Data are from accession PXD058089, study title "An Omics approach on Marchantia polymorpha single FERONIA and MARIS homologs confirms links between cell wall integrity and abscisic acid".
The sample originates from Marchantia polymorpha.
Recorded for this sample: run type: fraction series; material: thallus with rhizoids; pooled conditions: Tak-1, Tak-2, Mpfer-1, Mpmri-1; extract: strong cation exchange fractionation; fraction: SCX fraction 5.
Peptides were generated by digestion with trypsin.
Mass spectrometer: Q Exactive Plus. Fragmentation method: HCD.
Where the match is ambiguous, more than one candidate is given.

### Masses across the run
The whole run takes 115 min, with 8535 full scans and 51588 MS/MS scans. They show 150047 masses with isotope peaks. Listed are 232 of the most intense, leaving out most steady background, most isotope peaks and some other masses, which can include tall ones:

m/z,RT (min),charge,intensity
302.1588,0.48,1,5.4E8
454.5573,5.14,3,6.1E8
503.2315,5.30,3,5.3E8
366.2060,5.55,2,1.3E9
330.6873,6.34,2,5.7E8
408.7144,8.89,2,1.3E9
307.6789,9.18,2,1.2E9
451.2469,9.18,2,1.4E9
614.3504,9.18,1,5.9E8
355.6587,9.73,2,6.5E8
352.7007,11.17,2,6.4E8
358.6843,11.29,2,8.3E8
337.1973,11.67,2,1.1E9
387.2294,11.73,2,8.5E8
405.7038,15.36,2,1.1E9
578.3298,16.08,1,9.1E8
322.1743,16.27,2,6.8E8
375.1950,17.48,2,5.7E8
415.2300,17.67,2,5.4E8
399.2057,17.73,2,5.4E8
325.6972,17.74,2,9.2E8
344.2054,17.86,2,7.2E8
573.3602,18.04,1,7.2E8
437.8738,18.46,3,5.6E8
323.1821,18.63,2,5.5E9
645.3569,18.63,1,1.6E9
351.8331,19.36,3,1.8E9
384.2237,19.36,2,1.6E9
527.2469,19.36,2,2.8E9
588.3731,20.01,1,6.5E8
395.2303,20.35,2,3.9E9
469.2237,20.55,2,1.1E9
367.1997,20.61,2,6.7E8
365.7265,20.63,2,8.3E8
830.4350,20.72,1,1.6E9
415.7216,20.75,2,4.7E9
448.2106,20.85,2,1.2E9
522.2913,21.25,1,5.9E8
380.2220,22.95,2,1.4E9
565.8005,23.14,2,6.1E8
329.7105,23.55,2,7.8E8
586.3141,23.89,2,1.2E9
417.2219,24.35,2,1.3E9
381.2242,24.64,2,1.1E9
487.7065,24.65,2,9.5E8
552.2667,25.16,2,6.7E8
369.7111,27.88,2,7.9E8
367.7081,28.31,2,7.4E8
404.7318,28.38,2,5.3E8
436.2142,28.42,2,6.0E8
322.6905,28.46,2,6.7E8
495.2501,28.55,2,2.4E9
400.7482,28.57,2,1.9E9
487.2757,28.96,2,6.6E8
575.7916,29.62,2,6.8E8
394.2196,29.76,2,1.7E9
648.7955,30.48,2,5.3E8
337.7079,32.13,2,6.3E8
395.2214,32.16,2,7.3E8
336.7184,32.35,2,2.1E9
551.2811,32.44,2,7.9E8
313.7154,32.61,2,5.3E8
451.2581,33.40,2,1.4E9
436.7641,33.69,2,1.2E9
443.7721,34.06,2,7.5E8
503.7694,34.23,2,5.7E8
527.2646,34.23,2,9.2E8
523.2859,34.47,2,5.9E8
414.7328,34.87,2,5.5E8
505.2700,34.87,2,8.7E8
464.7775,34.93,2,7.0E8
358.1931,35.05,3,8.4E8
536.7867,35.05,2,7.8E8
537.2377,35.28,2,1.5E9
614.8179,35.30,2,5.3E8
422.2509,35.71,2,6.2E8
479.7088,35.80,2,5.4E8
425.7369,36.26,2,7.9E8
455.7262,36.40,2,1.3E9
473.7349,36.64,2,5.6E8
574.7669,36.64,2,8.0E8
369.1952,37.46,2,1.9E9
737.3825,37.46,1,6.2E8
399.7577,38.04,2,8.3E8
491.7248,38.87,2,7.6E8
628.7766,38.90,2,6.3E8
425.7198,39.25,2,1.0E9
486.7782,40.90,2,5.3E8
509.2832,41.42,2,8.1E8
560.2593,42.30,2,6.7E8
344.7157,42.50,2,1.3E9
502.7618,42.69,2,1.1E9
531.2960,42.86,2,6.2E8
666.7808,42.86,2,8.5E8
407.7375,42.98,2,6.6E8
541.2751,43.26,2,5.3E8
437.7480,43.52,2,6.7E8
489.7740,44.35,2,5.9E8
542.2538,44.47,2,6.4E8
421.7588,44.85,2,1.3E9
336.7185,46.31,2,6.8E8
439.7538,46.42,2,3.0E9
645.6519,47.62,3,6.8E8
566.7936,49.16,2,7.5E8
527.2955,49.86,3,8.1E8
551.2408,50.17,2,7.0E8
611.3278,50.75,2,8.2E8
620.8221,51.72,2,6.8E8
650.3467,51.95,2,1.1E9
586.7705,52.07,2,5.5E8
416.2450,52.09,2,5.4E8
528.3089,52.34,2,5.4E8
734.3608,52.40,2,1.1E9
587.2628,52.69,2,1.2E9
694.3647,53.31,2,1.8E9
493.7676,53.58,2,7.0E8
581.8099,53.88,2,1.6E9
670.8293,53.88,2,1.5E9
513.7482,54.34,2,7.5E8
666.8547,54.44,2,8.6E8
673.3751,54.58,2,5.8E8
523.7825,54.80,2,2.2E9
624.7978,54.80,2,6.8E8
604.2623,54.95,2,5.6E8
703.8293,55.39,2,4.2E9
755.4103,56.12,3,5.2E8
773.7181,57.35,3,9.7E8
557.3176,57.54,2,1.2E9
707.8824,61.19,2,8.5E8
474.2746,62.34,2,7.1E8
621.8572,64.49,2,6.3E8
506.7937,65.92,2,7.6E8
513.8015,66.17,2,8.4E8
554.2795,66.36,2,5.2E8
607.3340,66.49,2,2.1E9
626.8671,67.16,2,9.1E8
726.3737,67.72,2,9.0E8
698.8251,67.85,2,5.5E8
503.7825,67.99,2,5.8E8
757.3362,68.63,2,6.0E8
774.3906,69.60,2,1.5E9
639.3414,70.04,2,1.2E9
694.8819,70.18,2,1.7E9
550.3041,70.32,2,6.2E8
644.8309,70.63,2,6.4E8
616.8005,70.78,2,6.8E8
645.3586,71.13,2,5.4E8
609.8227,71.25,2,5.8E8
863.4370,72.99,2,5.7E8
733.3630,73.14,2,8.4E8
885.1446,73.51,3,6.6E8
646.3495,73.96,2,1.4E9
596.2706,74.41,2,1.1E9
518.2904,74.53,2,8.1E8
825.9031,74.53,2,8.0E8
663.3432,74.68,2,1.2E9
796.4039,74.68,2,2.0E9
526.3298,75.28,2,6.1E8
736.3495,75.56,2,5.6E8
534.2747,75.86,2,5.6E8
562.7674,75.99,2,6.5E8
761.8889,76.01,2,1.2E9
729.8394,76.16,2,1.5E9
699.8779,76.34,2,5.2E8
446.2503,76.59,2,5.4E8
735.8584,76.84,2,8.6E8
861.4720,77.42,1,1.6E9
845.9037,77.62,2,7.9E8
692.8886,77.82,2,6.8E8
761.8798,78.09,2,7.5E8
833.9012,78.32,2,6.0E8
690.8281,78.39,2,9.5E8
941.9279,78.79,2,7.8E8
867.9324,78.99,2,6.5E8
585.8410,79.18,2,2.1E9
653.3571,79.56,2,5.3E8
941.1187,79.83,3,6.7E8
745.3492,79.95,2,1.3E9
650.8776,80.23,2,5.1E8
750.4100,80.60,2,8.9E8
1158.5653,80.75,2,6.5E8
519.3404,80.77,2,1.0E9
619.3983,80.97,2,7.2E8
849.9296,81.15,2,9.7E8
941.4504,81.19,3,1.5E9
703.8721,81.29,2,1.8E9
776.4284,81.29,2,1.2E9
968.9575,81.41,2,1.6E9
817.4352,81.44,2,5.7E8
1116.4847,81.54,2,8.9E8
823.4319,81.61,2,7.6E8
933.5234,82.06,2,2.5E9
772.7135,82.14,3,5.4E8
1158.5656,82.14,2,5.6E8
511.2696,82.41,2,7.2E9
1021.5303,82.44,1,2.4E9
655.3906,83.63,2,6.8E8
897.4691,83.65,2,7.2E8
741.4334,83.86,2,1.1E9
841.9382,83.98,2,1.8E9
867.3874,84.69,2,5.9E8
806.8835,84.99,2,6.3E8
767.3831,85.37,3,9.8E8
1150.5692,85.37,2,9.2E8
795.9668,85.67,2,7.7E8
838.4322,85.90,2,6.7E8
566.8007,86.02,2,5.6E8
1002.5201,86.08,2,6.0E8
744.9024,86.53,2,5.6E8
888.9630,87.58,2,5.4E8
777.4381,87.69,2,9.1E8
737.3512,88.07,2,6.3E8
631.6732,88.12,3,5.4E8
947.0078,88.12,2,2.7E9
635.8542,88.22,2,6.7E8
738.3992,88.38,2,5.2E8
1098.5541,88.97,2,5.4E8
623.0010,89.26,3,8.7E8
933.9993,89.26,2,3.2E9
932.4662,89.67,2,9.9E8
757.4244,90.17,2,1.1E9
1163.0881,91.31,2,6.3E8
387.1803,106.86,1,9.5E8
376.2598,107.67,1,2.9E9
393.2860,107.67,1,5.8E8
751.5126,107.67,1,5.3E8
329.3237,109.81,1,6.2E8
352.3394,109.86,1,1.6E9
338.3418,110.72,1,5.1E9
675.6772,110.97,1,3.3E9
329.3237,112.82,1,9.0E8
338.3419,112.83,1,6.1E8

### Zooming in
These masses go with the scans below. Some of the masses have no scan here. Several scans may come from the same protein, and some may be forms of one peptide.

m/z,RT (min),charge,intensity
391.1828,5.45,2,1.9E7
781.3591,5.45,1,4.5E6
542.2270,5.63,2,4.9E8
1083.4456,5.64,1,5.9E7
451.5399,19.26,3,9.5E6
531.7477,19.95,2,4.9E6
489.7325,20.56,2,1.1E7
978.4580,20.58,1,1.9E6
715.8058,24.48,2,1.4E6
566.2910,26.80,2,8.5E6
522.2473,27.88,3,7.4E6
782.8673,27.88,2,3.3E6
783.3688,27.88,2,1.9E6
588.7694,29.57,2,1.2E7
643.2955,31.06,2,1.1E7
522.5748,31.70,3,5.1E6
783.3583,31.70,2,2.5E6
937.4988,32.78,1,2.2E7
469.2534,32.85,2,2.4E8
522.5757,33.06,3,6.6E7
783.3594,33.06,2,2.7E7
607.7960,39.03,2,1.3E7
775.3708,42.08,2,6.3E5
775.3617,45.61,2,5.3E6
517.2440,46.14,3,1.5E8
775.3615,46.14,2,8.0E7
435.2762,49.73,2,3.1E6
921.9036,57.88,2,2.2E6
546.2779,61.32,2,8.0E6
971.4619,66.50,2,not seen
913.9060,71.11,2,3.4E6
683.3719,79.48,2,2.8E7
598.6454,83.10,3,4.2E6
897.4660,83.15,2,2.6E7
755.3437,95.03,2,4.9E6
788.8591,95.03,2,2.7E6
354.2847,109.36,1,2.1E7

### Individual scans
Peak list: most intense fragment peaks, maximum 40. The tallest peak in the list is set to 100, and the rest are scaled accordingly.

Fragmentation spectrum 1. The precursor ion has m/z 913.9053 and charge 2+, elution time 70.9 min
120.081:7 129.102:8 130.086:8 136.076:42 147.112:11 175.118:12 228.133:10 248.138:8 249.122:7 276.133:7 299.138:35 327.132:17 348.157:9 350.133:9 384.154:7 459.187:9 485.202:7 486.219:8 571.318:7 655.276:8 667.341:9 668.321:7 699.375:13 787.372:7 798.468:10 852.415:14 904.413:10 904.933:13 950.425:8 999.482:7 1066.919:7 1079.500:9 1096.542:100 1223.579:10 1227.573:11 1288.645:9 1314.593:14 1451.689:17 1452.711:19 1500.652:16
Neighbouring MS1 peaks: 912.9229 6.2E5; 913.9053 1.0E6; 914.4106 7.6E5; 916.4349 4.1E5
What it could be:
* YYGESMPFGSQQAAYK | 99%
Matched peaks: immonium F (120.081) | y1-H2O (129.102) | y1-NH3 (130.086) | immonium Y (136.076) | y1 (147.112) | a2 (299.138) | b2 (327.132) | int. YGE (350.133) | b3 (384.154) | y8 (852.415) | y9 (999.482) | y10-NH3 (1079.500) | y10 (1096.542) | y11 (1227.573) | y12 (1314.593) | y14 (1500.652)

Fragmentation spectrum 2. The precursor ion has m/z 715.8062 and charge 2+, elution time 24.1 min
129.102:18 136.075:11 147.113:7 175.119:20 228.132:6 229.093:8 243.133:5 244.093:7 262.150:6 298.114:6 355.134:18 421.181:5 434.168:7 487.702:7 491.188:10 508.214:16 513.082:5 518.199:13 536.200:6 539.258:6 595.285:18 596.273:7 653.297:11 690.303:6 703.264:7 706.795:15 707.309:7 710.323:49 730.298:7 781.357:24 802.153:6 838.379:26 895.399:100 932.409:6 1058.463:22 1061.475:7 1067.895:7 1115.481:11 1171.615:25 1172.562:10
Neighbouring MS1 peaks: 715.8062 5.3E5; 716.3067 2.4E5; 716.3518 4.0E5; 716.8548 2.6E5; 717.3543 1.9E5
What it could be:
* SGGGGGYGGAGGGGGYSR | 99%
Matched peaks: immonium Y (136.075) | y1 (175.119) | int. GGGG (229.093) | y2 (262.150) | b5-H2O (298.114) | b6-H2O (355.134) | b7-H2O (518.199) | y5 (539.258) | y6 (596.273) | y7 (653.297) | precursor-H2O++ (706.795) | y8 (710.323) | y9 (781.357) | y10 (838.379) | y11 (895.399) | y12 (1058.463) | y13 (1115.481)

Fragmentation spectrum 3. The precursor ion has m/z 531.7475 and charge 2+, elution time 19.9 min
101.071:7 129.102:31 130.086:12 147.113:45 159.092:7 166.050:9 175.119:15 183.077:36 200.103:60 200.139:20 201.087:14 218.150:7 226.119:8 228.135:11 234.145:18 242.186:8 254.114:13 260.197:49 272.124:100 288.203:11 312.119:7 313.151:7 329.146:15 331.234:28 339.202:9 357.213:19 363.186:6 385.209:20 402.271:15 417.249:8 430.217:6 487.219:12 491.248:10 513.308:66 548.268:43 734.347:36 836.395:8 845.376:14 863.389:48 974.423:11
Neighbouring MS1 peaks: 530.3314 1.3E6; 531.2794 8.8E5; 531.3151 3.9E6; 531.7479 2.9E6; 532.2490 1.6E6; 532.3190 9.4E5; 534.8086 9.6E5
What it could be:
* AQEWGGAESK | 99%
Matched peaks: immonium Q (101.071) | y1-H2O (129.102) | y1-NH3 (130.086) | y1 (147.113) | immonium W (159.092) | b2-NH3 (183.077) | b2 (200.103) | int. AE (201.087) | y2 (234.145) | b3-NH3 (312.119) | b3 (329.146) | y3 (363.186) | y9-H2O++ (487.219) | y5 (491.248) | y6 (548.268) | y7 (734.347) | y8-H2O (845.376) | y8 (863.389) | y9-NH3 (974.423)

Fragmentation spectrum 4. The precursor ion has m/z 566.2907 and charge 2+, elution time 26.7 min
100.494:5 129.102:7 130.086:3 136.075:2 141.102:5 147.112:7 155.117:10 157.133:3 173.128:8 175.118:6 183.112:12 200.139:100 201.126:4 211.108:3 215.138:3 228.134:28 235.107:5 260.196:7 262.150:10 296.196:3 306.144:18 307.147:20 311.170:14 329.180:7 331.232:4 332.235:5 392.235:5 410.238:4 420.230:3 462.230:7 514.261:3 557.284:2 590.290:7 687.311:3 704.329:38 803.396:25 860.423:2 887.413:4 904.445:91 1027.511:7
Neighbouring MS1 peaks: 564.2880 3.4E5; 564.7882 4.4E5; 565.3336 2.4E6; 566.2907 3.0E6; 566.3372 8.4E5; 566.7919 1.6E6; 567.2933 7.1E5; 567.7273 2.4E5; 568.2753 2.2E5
What it could be:
* NITVNQAQ(+0.98)SR | 95%
Matched peaks: y1 (175.118) | a2 (200.139) | b2-NH3 (211.108) | int. IT (215.138) | b2 (228.134) | y2 (262.150) | b3-H2O (311.170) | b3 (329.180) | b4-H2O (410.238) | y4 (462.230) | precursor-H2O++ (557.284) | y5 (590.290) | y6 (704.329) | y7 (803.396) | y8-NH3 (887.413) | y8 (904.445)

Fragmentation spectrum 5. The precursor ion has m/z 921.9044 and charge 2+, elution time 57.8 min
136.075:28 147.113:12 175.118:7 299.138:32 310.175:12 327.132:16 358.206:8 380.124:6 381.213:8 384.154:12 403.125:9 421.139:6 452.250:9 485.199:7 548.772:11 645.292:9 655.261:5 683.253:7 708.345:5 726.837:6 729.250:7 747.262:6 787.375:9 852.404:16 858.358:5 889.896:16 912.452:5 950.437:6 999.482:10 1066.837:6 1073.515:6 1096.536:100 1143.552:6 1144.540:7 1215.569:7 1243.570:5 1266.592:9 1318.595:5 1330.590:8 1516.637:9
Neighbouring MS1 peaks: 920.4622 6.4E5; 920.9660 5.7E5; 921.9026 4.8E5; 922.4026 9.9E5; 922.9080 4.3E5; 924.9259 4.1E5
Compared with scan 1, the neutral mass is about 16.00 Da heavier. The peaks in common include scan 1's b2, b3, y1, y9 and y10. Shifted by that mass: scan 1's y11 to 1243.570, y12 to 1330.590.
What it could be:
* YYGESM(+15.99)PFGSQQAAYK | 99%
Matched peaks: immonium Y (136.075) | y1 (147.113) | a2 (299.138) | y2 (310.175) | b2 (327.132) | y3 (381.213) | b3 (384.154) | int. GESM(+15.99) (421.139) | y4 (452.250) | y10++ (548.772) | int. PFGSQQ (645.292) | b6-H2O (729.250) | b6 (747.262) | precursor-CH4SO++ (889.896) | y9 (999.482) | y10 (1096.536) | y11 (1243.570) | y12 (1330.590)

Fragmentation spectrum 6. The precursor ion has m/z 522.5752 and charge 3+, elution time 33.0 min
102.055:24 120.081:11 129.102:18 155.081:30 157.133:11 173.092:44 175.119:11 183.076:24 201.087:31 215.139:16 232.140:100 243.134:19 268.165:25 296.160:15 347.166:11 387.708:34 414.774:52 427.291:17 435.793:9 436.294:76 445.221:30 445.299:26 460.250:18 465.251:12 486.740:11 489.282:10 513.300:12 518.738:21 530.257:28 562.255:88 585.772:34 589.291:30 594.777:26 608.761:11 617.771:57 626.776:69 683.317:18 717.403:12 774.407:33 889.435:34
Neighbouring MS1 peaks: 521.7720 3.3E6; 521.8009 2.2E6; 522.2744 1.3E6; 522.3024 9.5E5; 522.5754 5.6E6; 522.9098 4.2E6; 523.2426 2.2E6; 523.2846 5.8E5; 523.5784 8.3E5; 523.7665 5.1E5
What it could be:
* EAIESM(+15.99)N(+0.98)GKELDGR | 99%
Matched peaks: a1 (102.055) | a2 (173.092) | y1 (175.119) | b2-H2O (183.076) | b2 (201.087) | int. IE-CO (215.139) | y2 (232.140) | int. IE (243.134) | b3-H2O (296.160) | y3 (347.166) | y7++ (387.708) | y8++ (445.221) | y4 (460.250) | y9-CH4SO++ (486.740) | y9++ (518.738) | y10-CH4SO++ (530.257) | y10++ (562.255) | y5 (589.291) | y11-CH4SO++ (594.777) | y11-H2O++ (617.771) | y11++ (626.776) | y12++ (683.317) | y7 (774.407) | y8 (889.435)

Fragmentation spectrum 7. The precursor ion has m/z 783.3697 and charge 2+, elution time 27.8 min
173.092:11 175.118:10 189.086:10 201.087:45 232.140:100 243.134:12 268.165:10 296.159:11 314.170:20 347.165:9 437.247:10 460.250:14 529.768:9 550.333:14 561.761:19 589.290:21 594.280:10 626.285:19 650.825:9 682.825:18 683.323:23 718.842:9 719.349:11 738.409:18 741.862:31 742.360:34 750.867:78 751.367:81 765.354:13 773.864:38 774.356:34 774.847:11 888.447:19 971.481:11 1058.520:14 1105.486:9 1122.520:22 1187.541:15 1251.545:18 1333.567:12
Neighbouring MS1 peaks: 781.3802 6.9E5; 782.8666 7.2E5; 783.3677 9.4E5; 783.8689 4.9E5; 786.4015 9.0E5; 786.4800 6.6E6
What it could be:
* EAIESM(+15.99)NGKELDGR with an M+1 precursor | 99%
Matched peaks: a2 (173.092) | y1 (175.118) | b2 (201.087) | y2 (232.140) | int. IE (243.134) | b3-H2O (296.159) | b3 (314.170) | y3 (347.165) | y4 (460.250) | y10++ (561.761) | y5 (589.290) | y11-CH4SO++ (594.280) | y11++ (626.285) | y12-CH4SO++ (650.825) | y12++ (682.825) | y12++ isotope (683.323) | precursor-CH4SO++ (750.867) | precursor-CH4SO++ isotope (751.367) | precursor-H2O++ (773.864) | precursor-NH3++ (774.356) | y8 (888.447) | y9-CH4SO (971.481) | y10-CH4SO (1058.520) | b10 (1105.486) | y10 (1122.520) | y11 (1251.545)

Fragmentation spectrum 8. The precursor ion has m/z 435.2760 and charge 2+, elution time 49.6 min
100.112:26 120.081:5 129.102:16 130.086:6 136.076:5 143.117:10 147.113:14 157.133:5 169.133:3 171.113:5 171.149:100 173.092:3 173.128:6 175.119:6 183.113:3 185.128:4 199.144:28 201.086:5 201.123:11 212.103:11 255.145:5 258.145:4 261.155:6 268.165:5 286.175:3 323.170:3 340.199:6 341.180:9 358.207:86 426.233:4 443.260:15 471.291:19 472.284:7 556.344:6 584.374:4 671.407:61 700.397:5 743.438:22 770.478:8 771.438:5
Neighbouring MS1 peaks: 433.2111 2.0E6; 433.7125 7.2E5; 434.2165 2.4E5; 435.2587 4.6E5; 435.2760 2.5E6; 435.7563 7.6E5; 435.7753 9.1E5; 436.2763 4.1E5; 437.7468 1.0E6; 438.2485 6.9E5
What it could be:
* VVSILPNK | 99%
Matched peaks: y1-H2O (129.102) | y1-NH3 (130.086) | y1 (147.113) | a2 (171.149) | int. SI-CO (173.128) | int. SI-H2O (183.113) | b2 (199.144) | int. SI (201.123) | int. PN (212.103) | y2 (261.155) | b3-H2O (268.165) | b3 (286.175) | y3-H2O (340.199) | y3-NH3 (341.180) | y3 (358.207) | y4 (471.291) | y5 (584.374) | y6 (671.407) | y7 (770.478)

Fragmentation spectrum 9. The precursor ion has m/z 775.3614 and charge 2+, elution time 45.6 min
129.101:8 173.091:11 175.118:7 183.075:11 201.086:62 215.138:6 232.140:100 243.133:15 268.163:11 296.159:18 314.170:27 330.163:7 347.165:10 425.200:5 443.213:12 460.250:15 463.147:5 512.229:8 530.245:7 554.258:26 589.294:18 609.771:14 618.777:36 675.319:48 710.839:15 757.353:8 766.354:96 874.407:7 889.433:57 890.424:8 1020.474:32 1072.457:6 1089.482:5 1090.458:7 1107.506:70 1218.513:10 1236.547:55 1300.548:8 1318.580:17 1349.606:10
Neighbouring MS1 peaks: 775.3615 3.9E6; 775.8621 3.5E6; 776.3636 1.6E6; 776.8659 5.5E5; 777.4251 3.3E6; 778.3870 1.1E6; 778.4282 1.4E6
Against scan 6, this peptide measures about 16.00 Da lighter. Recurring here: that scan's b2, y1, y2, y3, y4, y5 and y8. Shifted by that mass, divided by the ion's charge: that scan's y10++ to 554.258, y11++ to 618.777, y12++ to 675.319.
What it could be:
* EAIESMN(+0.98)GKELDGR | 95%
Matched peaks: a2 (173.091) | y1 (175.118) | b2-H2O (183.075) | b2 (201.086) | int. IE-CO (215.138) | y2 (232.140) | int. IE (243.133) | b3-H2O (296.159) | b3 (314.170) | int. IES (330.163) | y3 (347.165) | b4-H2O (425.200) | b4 (443.213) | y4 (460.250) | int. ESMN(+0.98) (463.147) | b5-H2O (512.229) | b5 (530.245) | y10++ (554.258) | y5 (589.294) | y11-H2O++ (609.771) | y11++ (618.777) | y12++ (675.319) | y13++ (710.839) | precursor-H2O++ (766.354) | y8 (889.433) | y9 (1020.474) | b10-H2O (1072.457) | b10 (1090.458) | y10 (1107.506) | y11 (1236.547) | b12 (1318.580)

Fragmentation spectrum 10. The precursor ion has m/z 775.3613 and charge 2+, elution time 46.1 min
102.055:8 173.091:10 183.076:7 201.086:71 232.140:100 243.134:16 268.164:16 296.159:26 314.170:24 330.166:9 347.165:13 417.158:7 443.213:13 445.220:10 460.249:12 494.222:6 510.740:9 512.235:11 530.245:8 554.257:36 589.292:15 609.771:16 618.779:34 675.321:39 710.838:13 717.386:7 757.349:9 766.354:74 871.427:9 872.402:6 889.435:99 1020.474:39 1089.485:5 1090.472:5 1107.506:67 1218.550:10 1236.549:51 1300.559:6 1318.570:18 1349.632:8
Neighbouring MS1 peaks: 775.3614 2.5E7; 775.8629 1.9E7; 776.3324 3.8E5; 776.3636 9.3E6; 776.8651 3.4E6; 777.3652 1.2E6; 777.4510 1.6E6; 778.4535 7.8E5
The same precursor as scan 9. The peaks in common include scan 9's y8, y9, y10, y10++, y11, y11++, y12++ and y13++.
What it could be:
* EAIESMN(+0.98)GKELDGR | 90%
Matched peaks: a1 (102.055) | a2 (173.091) | b2-H2O (183.076) | b2 (201.086) | y2 (232.140) | int. IE (243.134) | b3-H2O (296.159) | b3 (314.170) | int. IES (330.166) | y3 (347.165) | b4 (443.213) | y8++ (445.220) | y4 (460.249) | y9++ (510.740) | b5-H2O (512.235) | b5 (530.245) | y10++ (554.257) | y5 (589.292) | y11-H2O++ (609.771) | y11++ (618.779) | y12++ (675.321) | y13++ (710.838) | y6 (717.386) | precursor-H2O++ (766.354) | y8-H2O (871.427) | y8-NH3 (872.402) | y8 (889.435) | y9 (1020.474) | b10 (1090.472) | y10 (1107.506) | y11 (1236.549) | b12-H2O (1300.559) | b12 (1318.570) | y12 (1349.632)

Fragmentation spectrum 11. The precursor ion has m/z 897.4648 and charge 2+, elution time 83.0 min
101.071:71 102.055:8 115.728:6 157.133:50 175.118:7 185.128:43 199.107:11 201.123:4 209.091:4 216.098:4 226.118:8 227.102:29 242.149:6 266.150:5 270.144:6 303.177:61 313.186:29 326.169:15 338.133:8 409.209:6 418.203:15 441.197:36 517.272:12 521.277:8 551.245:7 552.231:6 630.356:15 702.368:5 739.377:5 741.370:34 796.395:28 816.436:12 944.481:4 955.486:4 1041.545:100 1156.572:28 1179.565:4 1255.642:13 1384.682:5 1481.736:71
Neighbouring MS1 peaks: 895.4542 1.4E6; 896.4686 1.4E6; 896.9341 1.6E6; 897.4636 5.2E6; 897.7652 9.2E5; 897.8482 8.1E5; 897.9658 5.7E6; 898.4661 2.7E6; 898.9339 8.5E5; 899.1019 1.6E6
What it could be:
* AIQPEVDPQWLVDQR | 99%
Matched peaks: immonium Q (101.071) | immonium E (102.055) | a2 (157.133) | y1 (175.118) | b2 (185.128) | int. PE-CO (199.107) | int. PE-H2O (209.091) | int. QP (226.118) | int. PE (227.102) | int. IQ (242.149) | y2 (303.177) | b3 (313.186) | int. PEV (326.169) | y3 (418.203) | int. PEVD (441.197) | y4 (517.272) | y8++ (521.277) | y5 (630.356) | int. PQWLVD (739.377) | y12++ (741.370) | y13-H2O++ (796.395) | y6 (816.436) | y8 (1041.545) | y9 (1156.572) | y10 (1255.642) | y11 (1384.682) | y12 (1481.736)

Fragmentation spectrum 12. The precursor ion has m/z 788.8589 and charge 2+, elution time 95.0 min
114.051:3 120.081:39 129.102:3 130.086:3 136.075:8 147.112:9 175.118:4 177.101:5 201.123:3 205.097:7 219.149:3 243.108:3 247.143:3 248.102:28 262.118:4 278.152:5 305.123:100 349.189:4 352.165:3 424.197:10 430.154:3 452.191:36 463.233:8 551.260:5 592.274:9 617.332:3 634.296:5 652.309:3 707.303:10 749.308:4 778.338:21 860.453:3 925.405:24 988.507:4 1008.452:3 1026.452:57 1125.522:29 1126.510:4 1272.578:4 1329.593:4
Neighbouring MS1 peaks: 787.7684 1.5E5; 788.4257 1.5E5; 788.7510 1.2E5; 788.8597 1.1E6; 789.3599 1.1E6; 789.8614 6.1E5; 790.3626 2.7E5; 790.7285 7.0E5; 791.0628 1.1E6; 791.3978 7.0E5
What it could be:
* (+43.01)-GFGFVTFADENAMK | 90%
Matched peaks: immonium F (120.081) | y1-H2O (129.102) | y1-NH3 (130.086) | y1 (147.112) | int. FG-CO (177.101) | int. VT (201.123) | int. FG (205.097) | int. FV-CO (219.149) | int. FV (247.143) | b2 (248.102) | y2 (278.152) | b3 (305.123) | y3 (349.189) | int. FGF (352.165) | a4 (424.197) | int. ADEN (430.154) | b4 (452.191) | y4 (463.233) | b5 (551.260) | y5 (592.274) | b6-H2O (634.296) | b6 (652.309) | y6 (707.303) | y7 (778.338) | y8 (925.405) | y9 (1026.452) | y10 (1125.522) | y11 (1272.578)

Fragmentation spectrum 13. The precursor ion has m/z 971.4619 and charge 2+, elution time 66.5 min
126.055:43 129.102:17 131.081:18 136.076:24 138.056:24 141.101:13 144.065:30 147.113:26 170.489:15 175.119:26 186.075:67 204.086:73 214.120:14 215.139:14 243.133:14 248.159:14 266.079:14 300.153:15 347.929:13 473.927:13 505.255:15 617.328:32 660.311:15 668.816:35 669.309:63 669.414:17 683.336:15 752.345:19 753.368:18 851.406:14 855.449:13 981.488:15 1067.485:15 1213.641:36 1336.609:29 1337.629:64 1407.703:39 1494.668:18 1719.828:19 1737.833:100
What it could be: unassigned

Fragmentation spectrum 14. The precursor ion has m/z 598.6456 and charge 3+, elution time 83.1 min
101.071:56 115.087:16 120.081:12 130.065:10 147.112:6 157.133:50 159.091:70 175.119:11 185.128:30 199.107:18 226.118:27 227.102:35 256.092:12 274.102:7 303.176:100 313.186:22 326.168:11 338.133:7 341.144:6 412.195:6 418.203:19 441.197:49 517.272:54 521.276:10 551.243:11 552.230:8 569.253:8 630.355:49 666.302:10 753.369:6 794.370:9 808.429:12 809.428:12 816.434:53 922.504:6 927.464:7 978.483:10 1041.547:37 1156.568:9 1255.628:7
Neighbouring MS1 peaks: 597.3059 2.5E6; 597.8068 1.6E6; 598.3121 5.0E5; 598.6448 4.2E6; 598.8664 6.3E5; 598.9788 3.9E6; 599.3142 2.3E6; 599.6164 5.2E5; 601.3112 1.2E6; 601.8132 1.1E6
Same neutral mass as scan 11, at another charge and at about the same time. The peaks in common include scan 11's y3, y4, y5, y6, y8, y8++, y9 and y10.
What it could be:
* AIQPEVDPQWLVDQR | 99%
Matched peaks: immonium Q (101.071) | a2 (157.133) | immonium W (159.091) | y1 (175.119) | b2 (185.128) | int. PE-CO (199.107) | int. QP (226.118) | int. PE (227.102) | y2 (303.176) | b3 (313.186) | int. PEV (326.168) | int. DPQ (341.144) | int. PQW (412.195) | y3 (418.203) | int. PEVD (441.197) | y4 (517.272) | y8++ (521.276) | y5 (630.355) | b7 (753.369) | y6 (816.434) | y7-NH3 (927.464) | b9 (978.483) | y8 (1041.547) | y9 (1156.568) | y10 (1255.628)

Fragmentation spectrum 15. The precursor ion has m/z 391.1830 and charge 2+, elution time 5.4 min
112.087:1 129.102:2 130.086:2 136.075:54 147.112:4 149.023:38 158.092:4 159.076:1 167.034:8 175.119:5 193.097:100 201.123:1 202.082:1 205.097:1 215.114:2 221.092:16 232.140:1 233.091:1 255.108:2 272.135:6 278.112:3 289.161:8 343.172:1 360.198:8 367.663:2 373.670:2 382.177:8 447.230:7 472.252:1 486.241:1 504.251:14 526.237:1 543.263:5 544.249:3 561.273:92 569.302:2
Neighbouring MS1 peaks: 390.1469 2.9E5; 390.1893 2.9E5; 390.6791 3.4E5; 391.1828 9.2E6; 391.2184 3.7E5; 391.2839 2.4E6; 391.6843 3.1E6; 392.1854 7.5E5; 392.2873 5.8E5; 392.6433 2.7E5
What it could be:
* GYGGSAGGR | 99%
Matched peaks: immonium R-NH3 (112.087) | immonium Y (136.075) | y1-NH3 (158.092) | int. SA (159.076) | y1 (175.119) | a2 (193.097) | int. GGS (202.082) | y2-NH3 (215.114) | b2 (221.092) | y2 (232.140) | y3-NH3 (272.135) | b3 (278.112) | y3 (289.161) | y4-NH3 (343.172) | y4 (360.198) | precursor-H2O++ (382.177) | y5 (447.230) | y6-H2O (486.241) | y6 (504.251) | y7-H2O (543.263) | y7-NH3 (544.249) | y7 (561.273)

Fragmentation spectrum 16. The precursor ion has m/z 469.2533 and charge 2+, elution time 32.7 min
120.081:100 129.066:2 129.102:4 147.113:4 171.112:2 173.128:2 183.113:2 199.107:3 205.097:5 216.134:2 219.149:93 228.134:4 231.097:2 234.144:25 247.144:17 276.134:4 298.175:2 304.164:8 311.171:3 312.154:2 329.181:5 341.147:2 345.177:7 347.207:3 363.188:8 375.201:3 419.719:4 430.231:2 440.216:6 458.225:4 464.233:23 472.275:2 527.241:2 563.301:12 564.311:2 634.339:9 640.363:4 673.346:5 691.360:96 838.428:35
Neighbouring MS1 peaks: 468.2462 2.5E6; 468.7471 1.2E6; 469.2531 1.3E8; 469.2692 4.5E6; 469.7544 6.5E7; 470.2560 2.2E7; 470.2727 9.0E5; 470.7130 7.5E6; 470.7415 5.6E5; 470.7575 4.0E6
What it could be:
* VFGAVTESK | 99%
Matched peaks: immonium F (120.081) | int. GA (129.066) | y1-H2O (129.102) | y1 (147.113) | int. AV (171.112) | int. FG (205.097) | y2-H2O (216.134) | a2 (219.149) | int. GAV (228.134) | int. TE (231.097) | y2 (234.144) | b2 (247.144) | int. FGA (276.134) | b3 (304.164) | int. GAVT (329.181) | y3-H2O (345.177) | a4 (347.207) | y3 (363.188) | b4 (375.201) | y8++ (419.719) | y4 (464.233) | y5 (563.301) | y6 (634.339) | y7-H2O (673.346) | y7 (691.360) | y8 (838.428)

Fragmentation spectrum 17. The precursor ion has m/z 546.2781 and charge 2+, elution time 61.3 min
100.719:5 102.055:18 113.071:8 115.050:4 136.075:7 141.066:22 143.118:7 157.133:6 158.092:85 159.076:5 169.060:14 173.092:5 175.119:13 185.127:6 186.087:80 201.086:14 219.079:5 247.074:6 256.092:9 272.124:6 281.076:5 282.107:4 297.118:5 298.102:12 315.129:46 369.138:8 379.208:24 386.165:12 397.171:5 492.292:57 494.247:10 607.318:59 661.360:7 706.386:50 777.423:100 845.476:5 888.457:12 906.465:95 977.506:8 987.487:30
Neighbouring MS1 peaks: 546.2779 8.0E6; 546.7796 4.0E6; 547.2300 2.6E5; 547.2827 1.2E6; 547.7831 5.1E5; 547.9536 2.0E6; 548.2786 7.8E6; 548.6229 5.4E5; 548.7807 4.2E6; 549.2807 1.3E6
What it could be:
* NAEAVDLGFR | 99%
Matched peaks: immonium E (102.055) | a2 (158.092) | b2-NH3 (169.060) | int. AE-CO (173.092) | y1 (175.119) | b2 (186.087) | int. AE (201.086) | int. AEA (272.124) | b3-H2O (297.118) | b3-NH3 (298.102) | b3 (315.129) | b4-NH3 (369.138) | y3 (379.208) | b4 (386.165) | y4 (492.292) | y5 (607.318) | y6 (706.386) | y7 (777.423) | y8-H2O (888.457) | y8 (906.465) | y9 (977.506)

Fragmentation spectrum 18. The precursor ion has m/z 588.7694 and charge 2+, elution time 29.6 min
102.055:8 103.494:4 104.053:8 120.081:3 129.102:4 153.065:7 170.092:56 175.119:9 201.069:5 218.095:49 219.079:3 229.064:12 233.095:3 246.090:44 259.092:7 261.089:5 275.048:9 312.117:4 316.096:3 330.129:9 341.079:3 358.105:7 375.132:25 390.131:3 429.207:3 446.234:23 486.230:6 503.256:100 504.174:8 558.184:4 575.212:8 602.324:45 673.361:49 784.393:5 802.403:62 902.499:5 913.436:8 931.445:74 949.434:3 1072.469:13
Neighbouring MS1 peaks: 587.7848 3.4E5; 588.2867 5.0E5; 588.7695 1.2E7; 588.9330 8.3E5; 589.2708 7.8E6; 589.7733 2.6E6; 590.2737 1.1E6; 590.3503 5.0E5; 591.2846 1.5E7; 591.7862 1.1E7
What it could be:
* NMEEAVGPSSR | 99%
Matched peaks: immonium E (102.055) | immonium M (104.053) | y1 (175.119) | a2 (218.095) | b2-NH3 (229.064) | int. ME-CO (233.095) | b2 (246.090) | int. EE (259.092) | int. ME (261.089) | int. EEA-H2O (312.117) | int. EEA (330.129) | b3-NH3 (358.105) | b3 (375.132) | int. MEE (390.131) | y4-NH3 (429.207) | y4 (446.234) | y5-NH3 (486.230) | y5 (503.256) | b4 (504.174) | b5-NH3 (558.184) | b5 (575.212) | y6 (602.324) | y7 (673.361) | y8-H2O (784.393) | y8 (802.403) | y9-H2O (913.436) | y9 (931.445)

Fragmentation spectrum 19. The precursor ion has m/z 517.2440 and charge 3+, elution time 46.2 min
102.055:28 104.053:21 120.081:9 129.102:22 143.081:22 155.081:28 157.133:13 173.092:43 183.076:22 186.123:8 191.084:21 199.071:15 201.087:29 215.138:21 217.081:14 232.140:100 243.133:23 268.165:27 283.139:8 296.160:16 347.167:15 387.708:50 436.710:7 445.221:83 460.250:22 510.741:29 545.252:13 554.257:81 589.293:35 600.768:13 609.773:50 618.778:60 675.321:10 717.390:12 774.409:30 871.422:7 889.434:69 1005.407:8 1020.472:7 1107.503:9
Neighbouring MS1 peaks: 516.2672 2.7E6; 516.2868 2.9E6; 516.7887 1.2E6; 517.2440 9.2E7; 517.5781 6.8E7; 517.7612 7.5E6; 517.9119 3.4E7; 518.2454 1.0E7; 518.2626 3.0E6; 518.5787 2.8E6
Same neutral mass as scan 9, in a different charge state. The peaks in common include that scan's y4, y5, y8, y9, y10, y10++, y11++ and y12++.
What it could be:
* EAIESMN(+0.98)GKELDGR | 99%
Matched peaks: a1 (102.055) | immonium M (104.053) | a2 (173.092) | b2-H2O (183.076) | int. GK (186.123) | int. ES-H2O (199.071) | b2 (201.087) | int. IE-CO (215.138) | int. ES (217.081) | y2 (232.140) | int. IE (243.133) | b3-H2O (296.160) | y3 (347.167) | y7++ (387.708) | y8-NH3++ (436.710) | y8++ (445.221) | y4 (460.250) | y9++ (510.741) | y10-H2O++ (545.252) | y10++ (554.257) | y5 (589.293) | y11-H2O++ (609.773) | y11++ (618.778) | y12++ (675.321) | y6 (717.390) | y7 (774.409) | y8-H2O (871.422) | y8 (889.434) | y9 (1020.472) | y10 (1107.503)

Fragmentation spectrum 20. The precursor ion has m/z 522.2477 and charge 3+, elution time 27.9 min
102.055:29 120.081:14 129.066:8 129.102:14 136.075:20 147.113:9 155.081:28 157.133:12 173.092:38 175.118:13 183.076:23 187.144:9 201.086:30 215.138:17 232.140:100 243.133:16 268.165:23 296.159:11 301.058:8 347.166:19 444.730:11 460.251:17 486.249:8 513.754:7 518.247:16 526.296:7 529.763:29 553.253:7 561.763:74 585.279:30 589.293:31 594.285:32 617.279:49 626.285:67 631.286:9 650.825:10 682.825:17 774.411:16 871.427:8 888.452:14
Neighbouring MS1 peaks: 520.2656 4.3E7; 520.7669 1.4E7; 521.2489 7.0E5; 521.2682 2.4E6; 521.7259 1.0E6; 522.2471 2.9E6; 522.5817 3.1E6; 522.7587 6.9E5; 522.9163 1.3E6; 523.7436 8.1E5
Relative to scan 6, this peptide measures about 0.98 Da lighter. The peaks in common include that scan's b2, y1, y2, y3, y4, y5 and y7. Moved by the same mass, divided by the ion's charge: scan 6's y8 to 888.452, y8++ to 444.730, y9++ to 518.247, y10++ to 561.763, y11++ to 626.285.
What it could be:
* EAIESM(+15.99)NGKELDGR | 99%
Matched peaks: a1 (102.055) | a2 (173.092) | y1 (175.118) | b2-H2O (183.076) | b2 (201.086) | int. IE-CO (215.138) | y2 (232.140) | int. IE (243.133) | b3-H2O (296.159) | y3 (347.166) | y8++ (444.730) | y4 (460.251) | y9-CH4SO++ (486.249) | y9++ (518.247) | y10-CH4SO++ (529.763) | y10++ (561.763) | y5 (589.293) | y11-CH4SO++ (594.285) | y11-H2O++ (617.279) | y11++ (626.285) | y12-CH4SO++ (650.825) | y12++ (682.825) | y7 (774.411) | y8-NH3 (871.427) | y8 (888.452)

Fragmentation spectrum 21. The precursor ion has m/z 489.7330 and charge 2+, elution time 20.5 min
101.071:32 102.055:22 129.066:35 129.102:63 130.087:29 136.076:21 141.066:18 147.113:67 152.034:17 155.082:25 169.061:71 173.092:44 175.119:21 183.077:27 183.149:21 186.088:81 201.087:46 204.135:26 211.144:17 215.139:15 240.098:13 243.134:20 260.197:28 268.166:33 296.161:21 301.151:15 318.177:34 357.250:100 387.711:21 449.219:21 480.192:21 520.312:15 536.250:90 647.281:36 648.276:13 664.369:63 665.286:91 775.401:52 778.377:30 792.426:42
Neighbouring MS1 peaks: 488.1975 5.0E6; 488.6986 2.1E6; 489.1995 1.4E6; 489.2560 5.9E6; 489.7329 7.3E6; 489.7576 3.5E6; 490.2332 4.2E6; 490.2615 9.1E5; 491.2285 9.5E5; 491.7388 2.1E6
Compared with scan 10, this peptide measures about 571.26 Da lighter. The peaks in common include scan 10's b2. Shifted by that mass: that scan's y8 to 318.177 (y3 here), y9 to 449.219 (y4 here), y10 to 536.250 (y5 here), y11 to 665.286 (y6 here), y12 to 778.377 (y7 here).
What it could be:
* EAIESMNGK | 99%
Matched peaks: a1 (102.055) | y1-H2O (129.102) | y1-NH3 (130.087) | y1 (147.113) | a2 (173.092) | b2-H2O (183.077) | b2 (201.087) | y2 (204.135) | int. IE-CO (215.139) | int. IE (243.134) | b3-H2O (296.161) | y3-NH3 (301.151) | y3 (318.177) | y4 (449.219) | y5 (536.250) | y6-H2O (647.281) | y6 (665.286) | y7 (778.377)

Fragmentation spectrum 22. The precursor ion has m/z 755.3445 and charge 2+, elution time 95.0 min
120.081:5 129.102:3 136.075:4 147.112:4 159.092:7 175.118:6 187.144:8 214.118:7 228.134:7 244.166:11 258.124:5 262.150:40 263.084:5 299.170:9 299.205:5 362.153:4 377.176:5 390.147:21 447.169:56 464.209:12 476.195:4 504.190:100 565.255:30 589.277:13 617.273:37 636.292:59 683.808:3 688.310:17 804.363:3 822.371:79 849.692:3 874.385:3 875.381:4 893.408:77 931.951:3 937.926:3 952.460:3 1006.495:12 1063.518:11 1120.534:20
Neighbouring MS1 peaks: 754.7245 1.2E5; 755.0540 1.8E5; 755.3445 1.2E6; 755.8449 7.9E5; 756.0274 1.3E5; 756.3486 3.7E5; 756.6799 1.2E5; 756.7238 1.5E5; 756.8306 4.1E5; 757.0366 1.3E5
What it could be:
* C(+39.99)FVGGLAWATSDSR | 70%
Matched peaks: immonium F (120.081) | immonium W (159.092) | y1 (175.118) | int. VGG (214.118) | int. GGL (228.134) | int. AW (258.124) | y2 (262.150) | a2 (263.084) | int. GGLA (299.170) | a3 (362.153) | y3 (377.176) | b3 (390.147) | b4 (447.169) | y4 (464.209) | a5 (476.195) | b5 (504.190) | y5 (565.255) | a6 (589.277) | b6 (617.273) | y6 (636.292) | b7 (688.310) | y7-H2O (804.363) | y7 (822.371) | b8 (874.385) | y8 (893.408) | y9 (1006.495) | y10 (1063.518) | y11 (1120.534)

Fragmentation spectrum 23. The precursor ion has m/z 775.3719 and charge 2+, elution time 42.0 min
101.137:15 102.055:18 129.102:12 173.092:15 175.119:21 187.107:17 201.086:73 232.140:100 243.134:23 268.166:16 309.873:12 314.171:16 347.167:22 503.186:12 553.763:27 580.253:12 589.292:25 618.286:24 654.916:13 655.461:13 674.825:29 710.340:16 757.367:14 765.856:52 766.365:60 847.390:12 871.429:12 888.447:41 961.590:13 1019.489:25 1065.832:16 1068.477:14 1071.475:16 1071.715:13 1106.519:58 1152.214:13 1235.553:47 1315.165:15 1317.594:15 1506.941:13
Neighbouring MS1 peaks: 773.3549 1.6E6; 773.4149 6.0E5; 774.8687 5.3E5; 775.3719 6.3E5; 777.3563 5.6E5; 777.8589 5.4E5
What it could be:
* EAIESMNGKELDGR with an M+1 precursor | 99%
Matched peaks: a1 (102.055) | a2 (173.092) | y1 (175.119) | b2 (201.086) | y2 (232.140) | int. IE (243.134) | b3 (314.171) | y3 (347.167) | y10++ (553.763) | y5 (589.292) | y11++ (618.286) | y12++ (674.825) | y13++ (710.340) | precursor-H2O++ (765.856) | precursor-NH3++ (766.365) | y8-NH3 (871.429) | y8 (888.447) | y9 (1019.489) | b10-H2O (1071.475) | y10 (1106.519) | y11 (1235.553) | b12 (1317.594)

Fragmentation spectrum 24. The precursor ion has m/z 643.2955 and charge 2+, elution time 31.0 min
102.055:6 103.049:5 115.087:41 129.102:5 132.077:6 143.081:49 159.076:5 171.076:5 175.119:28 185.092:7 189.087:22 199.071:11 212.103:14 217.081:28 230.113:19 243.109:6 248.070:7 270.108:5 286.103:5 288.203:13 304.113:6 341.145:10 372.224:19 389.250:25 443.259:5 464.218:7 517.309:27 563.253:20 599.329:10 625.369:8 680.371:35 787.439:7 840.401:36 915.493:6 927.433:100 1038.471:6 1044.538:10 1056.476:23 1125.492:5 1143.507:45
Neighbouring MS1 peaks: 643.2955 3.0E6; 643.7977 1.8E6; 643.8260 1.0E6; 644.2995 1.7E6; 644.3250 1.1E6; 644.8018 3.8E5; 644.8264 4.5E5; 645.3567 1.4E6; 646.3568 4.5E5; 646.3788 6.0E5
What it could be:
* AASESC(+57.02)YQTIR | 99%
Matched peaks: immonium E (102.055) | a2 (115.087) | b2 (143.081) | int. AS (159.076) | y1 (175.119) | int. SE-CO (189.087) | int. SE-H2O (199.071) | b3-H2O (212.103) | int. SE (217.081) | b3 (230.113) | int. SC(+57.02) (248.070) | int. SES-H2O (286.103) | y2 (288.203) | int. SES (304.113) | b4-H2O (341.145) | y3-NH3 (372.224) | y3 (389.250) | y7++ (464.218) | y4 (517.309) | y9-H2O++ (563.253) | y5 (680.371) | y6 (840.401) | y7 (927.433) | y8-H2O (1038.471) | y8 (1056.476) | y9-H2O (1125.492) | y9 (1143.507)

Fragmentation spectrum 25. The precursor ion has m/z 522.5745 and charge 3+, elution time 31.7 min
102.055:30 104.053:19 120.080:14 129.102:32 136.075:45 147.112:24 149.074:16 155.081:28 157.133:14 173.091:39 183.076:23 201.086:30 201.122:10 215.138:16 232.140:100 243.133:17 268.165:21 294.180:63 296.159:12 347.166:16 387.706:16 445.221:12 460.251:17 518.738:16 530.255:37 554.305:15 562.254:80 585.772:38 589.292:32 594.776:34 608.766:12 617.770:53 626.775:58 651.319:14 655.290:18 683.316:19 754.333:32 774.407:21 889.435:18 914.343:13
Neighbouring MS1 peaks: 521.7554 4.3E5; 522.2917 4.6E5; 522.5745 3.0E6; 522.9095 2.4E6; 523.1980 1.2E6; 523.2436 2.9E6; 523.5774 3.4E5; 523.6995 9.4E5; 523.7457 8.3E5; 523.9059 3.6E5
Same precursor as scan 6. Shared peaks include scan 6's y7, y7++, y8, y8++, y9++, y10++, y11++ and y12++.
What it could be:
* EAIESM(+15.99)N(+0.98)GKELDGR | 99%
Matched peaks: a1 (102.055) | immonium M (104.053) | a2 (173.091) | b2-H2O (183.076) | b2 (201.086) | int. IE-CO (215.138) | y2 (232.140) | int. IE (243.133) | b3-H2O (296.159) | y3 (347.166) | y7++ (387.706) | y8++ (445.221) | y4 (460.251) | y9++ (518.738) | y10-CH4SO++ (530.255) | y10++ (562.254) | y5 (589.292) | y11-CH4SO++ (594.776) | y11-H2O++ (617.770) | y11++ (626.775) | y12-CH4SO++ (651.319) | y12++ (683.316) | y7 (774.407) | y8 (889.435)

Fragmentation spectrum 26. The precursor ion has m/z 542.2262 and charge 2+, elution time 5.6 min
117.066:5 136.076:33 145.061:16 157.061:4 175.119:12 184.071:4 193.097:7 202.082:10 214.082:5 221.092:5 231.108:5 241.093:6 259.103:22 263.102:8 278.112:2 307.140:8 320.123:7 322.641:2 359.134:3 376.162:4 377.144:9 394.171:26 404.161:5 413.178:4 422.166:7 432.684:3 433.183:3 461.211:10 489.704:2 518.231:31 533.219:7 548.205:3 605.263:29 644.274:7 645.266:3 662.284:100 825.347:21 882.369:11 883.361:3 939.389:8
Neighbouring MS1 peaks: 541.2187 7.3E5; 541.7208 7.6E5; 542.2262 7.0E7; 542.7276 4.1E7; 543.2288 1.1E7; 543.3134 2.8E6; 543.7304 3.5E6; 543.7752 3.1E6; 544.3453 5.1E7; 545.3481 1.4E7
What it could be:
* SGGGYGSGGGGDR | 99%
Matched peaks: a2 (117.066) | immonium Y (136.076) | b2 (145.061) | y1 (175.119) | b3-H2O (184.071) | int. GY-CO (193.097) | b3 (202.082) | int. GY (221.092) | a4 (231.108) | b4-H2O (241.093) | b4 (259.103) | int. GGY (278.112) | y8-H2O++ (322.641) | a5 (394.171) | y9++ (413.178) | b5 (422.166) | y10-H2O++ (432.684) | y5 (461.211) | y12-H2O++ (489.704) | y6 (518.231) | precursor-H2O++ (533.219) | b7-H2O (548.205) | y7 (605.263) | y8-H2O (644.274) | y8 (662.284) | y9 (825.347) | y10 (882.369) | y11 (939.389)

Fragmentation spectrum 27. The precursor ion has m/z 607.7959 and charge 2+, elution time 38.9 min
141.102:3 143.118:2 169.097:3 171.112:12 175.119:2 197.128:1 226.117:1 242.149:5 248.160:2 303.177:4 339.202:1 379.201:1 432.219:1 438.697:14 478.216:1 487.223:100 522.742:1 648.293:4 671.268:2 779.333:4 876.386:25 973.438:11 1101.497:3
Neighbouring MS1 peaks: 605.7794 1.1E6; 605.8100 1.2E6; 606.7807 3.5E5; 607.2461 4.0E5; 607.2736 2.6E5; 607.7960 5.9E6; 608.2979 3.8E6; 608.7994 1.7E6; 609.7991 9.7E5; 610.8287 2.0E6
What it could be:
* LGAPPMSEEQR | 99%
Matched peaks: int. AP-CO (141.102) | a2 (143.118) | int. AP (169.097) | b2 (171.112) | y1 (175.119) | int. GAP (226.117) | b3 (242.149) | y2 (303.177) | b4 (339.202) | y3 (432.219) | y7++ (438.697) | y8-H2O++ (478.216) | y8++ (487.223) | y9++ (522.742) | y5 (648.293) | int. PPMSEE (671.268) | y6 (779.333) | y7 (876.386) | y8 (973.438) | y10 (1101.497)

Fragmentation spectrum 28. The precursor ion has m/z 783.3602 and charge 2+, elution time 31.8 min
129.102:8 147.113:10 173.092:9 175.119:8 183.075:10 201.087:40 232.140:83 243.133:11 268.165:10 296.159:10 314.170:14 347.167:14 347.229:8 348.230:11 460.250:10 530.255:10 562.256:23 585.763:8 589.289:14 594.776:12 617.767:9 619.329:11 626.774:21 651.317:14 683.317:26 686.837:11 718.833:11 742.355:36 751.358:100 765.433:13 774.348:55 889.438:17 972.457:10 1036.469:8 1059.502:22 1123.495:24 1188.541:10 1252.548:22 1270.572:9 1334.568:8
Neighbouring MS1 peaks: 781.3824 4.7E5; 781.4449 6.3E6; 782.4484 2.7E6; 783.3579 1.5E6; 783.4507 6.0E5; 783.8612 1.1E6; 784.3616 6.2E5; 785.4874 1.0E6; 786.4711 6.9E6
The same neutral mass as scan 6, at another charge. The peaks in common include scan 6's y2, y3, y4, y5, y8, y10++, y11++ and y12++.
What it could be:
* EAIESM(+15.99)N(+0.98)GKELDGR | 95%
Matched peaks: a2 (173.092) | y1 (175.119) | b2-H2O (183.075) | b2 (201.087) | y2 (232.140) | int. IE (243.133) | b3-H2O (296.159) | b3 (314.170) | y3 (347.167) | y4 (460.250) | b5 (530.255) | y10++ (562.256) | y5 (589.289) | y11-CH4SO++ (594.776) | y11-H2O++ (617.767) | y11++ (626.774) | y12-CH4SO++ (651.317) | y12++ (683.317) | y13-CH4SO++ (686.837) | y13++ (718.833) | precursor-CH4SO++ (751.358) | precursor-H2O++ (774.348) | y8 (889.438) | y9 (1036.469) | y10-CH4SO (1059.502) | y10 (1123.495) | y11-CH4SO (1188.541) | y11 (1252.548) | b12-CH4SO (1270.572) | b12 (1334.568)

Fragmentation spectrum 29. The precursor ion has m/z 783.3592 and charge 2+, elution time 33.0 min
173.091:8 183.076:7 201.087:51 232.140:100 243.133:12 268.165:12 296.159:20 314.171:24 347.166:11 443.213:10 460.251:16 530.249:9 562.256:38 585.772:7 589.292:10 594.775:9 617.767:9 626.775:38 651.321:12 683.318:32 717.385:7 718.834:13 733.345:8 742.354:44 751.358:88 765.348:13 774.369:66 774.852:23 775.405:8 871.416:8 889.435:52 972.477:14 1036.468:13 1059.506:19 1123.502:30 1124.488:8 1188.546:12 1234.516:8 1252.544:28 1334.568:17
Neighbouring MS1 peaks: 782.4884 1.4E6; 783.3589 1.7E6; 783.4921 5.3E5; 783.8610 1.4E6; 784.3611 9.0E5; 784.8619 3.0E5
The same neutral mass as scan 6, at another charge and at about the same time. Shared peaks include scan 6's y2, y3, y4, y5, y8, y10++, y11++ and y12++.
What it could be:
* EAIESM(+15.99)N(+0.98)GKELDGR | 75%
Matched peaks: a2 (173.091) | b2-H2O (183.076) | b2 (201.087) | y2 (232.140) | int. IE (243.133) | b3-H2O (296.159) | b3 (314.171) | y3 (347.166) | b4 (443.213) | y4 (460.251) | b5 (530.249) | y10++ (562.256) | y5 (589.292) | y11-CH4SO++ (594.775) | y11-H2O++ (617.767) | y11++ (626.775) | y12-CH4SO++ (651.321) | y12++ (683.318) | y6 (717.385) | y13++ (718.834) | precursor-CH4SO++ (751.358) | precursor-NH3++ (774.852) | y8-H2O (871.416) | y8 (889.435) | y9-CH4SO (972.477) | y9 (1036.468) | y10-CH4SO (1059.506) | y10 (1123.502) | y11-CH4SO (1188.546) | y11 (1252.544) | b12 (1334.568)

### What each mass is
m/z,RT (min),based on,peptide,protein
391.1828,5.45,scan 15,GYGGSAGGR,RRM domain-containing protein (A0A176VUT7)
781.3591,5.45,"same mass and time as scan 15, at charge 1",GYGGSAGGR,RRM domain-containing protein (A0A176VUT7)
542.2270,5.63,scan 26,SGGGYGSGGGGDR,RRM domain-containing protein (A0A176VUT7)
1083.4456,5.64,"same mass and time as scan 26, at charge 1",SGGGYGSGGGGDR,RRM domain-containing protein (A0A176VUT7)
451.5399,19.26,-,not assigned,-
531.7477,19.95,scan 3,AQEWGGAESK,Lysosomal Pro-X carboxypeptidase (A0A176VJF0)
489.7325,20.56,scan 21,EAIESMNGK,RRM domain-containing protein (A0A176VUT7)
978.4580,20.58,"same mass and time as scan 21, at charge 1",EAIESMNGK,RRM domain-containing protein (A0A176VUT7)
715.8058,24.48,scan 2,SGGGGGYGGAGGGGGYSR,RRM domain-containing protein (A0A176VUT7)
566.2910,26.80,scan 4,NITVNQAQ(+0.98)SR,RRM domain-containing protein (A0A176VUT7)
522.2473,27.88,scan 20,EAIESM(+15.99)NGKELDGR,RRM domain-containing protein (A0A176VUT7)
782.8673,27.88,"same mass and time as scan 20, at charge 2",EAIESM(+15.99)NGKELDGR,RRM domain-containing protein (A0A176VUT7)
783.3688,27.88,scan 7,EAIESM(+15.99)NGKELDGR with an M+1 precursor,RRM domain-containing protein (A0A176VUT7)
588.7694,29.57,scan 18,NMEEAVGPSSR,Prostaglandin E synthase 2 (A0A176WRG5)
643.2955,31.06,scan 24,AASESC(+57.02)YQTIR,Lysosomal Pro-X carboxypeptidase (A0A176VJF0)
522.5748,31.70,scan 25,EAIESM(+15.99)N(+0.98)GKELDGR,RRM domain-containing protein (A0A176VUT7)
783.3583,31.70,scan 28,EAIESM(+15.99)N(+0.98)GKELDGR,RRM domain-containing protein (A0A176VUT7)
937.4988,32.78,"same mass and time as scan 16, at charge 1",VFGAVTESK,RRM domain-containing protein (A0A176VUT7)
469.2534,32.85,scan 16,VFGAVTESK,RRM domain-containing protein (A0A176VUT7)
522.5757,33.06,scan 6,EAIESM(+15.99)N(+0.98)GKELDGR,RRM domain-containing protein (A0A176VUT7)
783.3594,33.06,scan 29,EAIESM(+15.99)N(+0.98)GKELDGR (uncertain),"RRM domain-containing protein (A0A176VUT7), if the peptide is right"
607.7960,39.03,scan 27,LGAPPMSEEQR,Prostaglandin E synthase 2 (A0A176WRG5)
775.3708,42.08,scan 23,EAIESMNGKELDGR with an M+1 precursor,RRM domain-containing protein (A0A176VUT7)
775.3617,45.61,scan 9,EAIESMN(+0.98)GKELDGR,RRM domain-containing protein (A0A176VUT7)
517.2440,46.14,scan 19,EAIESMN(+0.98)GKELDGR,RRM domain-containing protein (A0A176VUT7)
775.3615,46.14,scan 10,EAIESMN(+0.98)GKELDGR,RRM domain-containing protein (A0A176VUT7)
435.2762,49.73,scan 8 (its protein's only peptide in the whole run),VVSILPNK,WD repeat-containing protein 55 (A0A176WIB8) (rests on one peptide)
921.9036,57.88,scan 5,YYGESM(+15.99)PFGSQQAAYK,Lysosomal Pro-X carboxypeptidase (A0A176VJF0)
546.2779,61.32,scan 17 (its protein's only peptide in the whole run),NAEAVDLGFR,GST N-terminal domain-containing protein (A0A176VI85) (rests on one peptide)
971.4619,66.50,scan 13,not assigned,-
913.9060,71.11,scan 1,YYGESMPFGSQQAAYK,Lysosomal Pro-X carboxypeptidase (A0A176VJF0)
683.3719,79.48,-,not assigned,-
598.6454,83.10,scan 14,AIQPEVDPQWLVDQR,Lysosomal Pro-X carboxypeptidase (A0A176VJF0)
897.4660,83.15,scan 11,AIQPEVDPQWLVDQR,Lysosomal Pro-X carboxypeptidase (A0A176VJF0)
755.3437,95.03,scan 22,C(+39.99)FVGGLAWATSDSR (uncertain),"RRM domain-containing protein (A0A176VUT7), if the peptide is right"
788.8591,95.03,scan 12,(+43.01)-GFGFVTFADENAMK,RRM domain-containing protein (A0A176VUT7)
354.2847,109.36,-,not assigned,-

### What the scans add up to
- Scans 1, 3, 5, 11, 14 and 24: 4 peptides of Lysosomal Pro-X carboxypeptidase (AXG93_4698s1010, A0A176VJF0). These scans cover residues 394-403, 444-459, 549-559 and 779-793 of its 819 residues.
- Scans 2, 4, 6, 7, 9, 10, 12, 15, 16, 19, 20, 21, 23, 25, 26 and 28: 8 peptides of RRM domain-containing protein (AXG93_2415s1390, A0A176VUT7). These scans cover residues 67-75, 87-124, 139-156 and 162-183 of its 221 residues. Scans 22 and 29 may belong here too.
- Scans 18 and 27: 2 peptides of Prostaglandin E synthase 2 (AXG93_1587s1130, A0A176WRG5). These scans cover residues 170-180 and 315-325 of its 345 residues.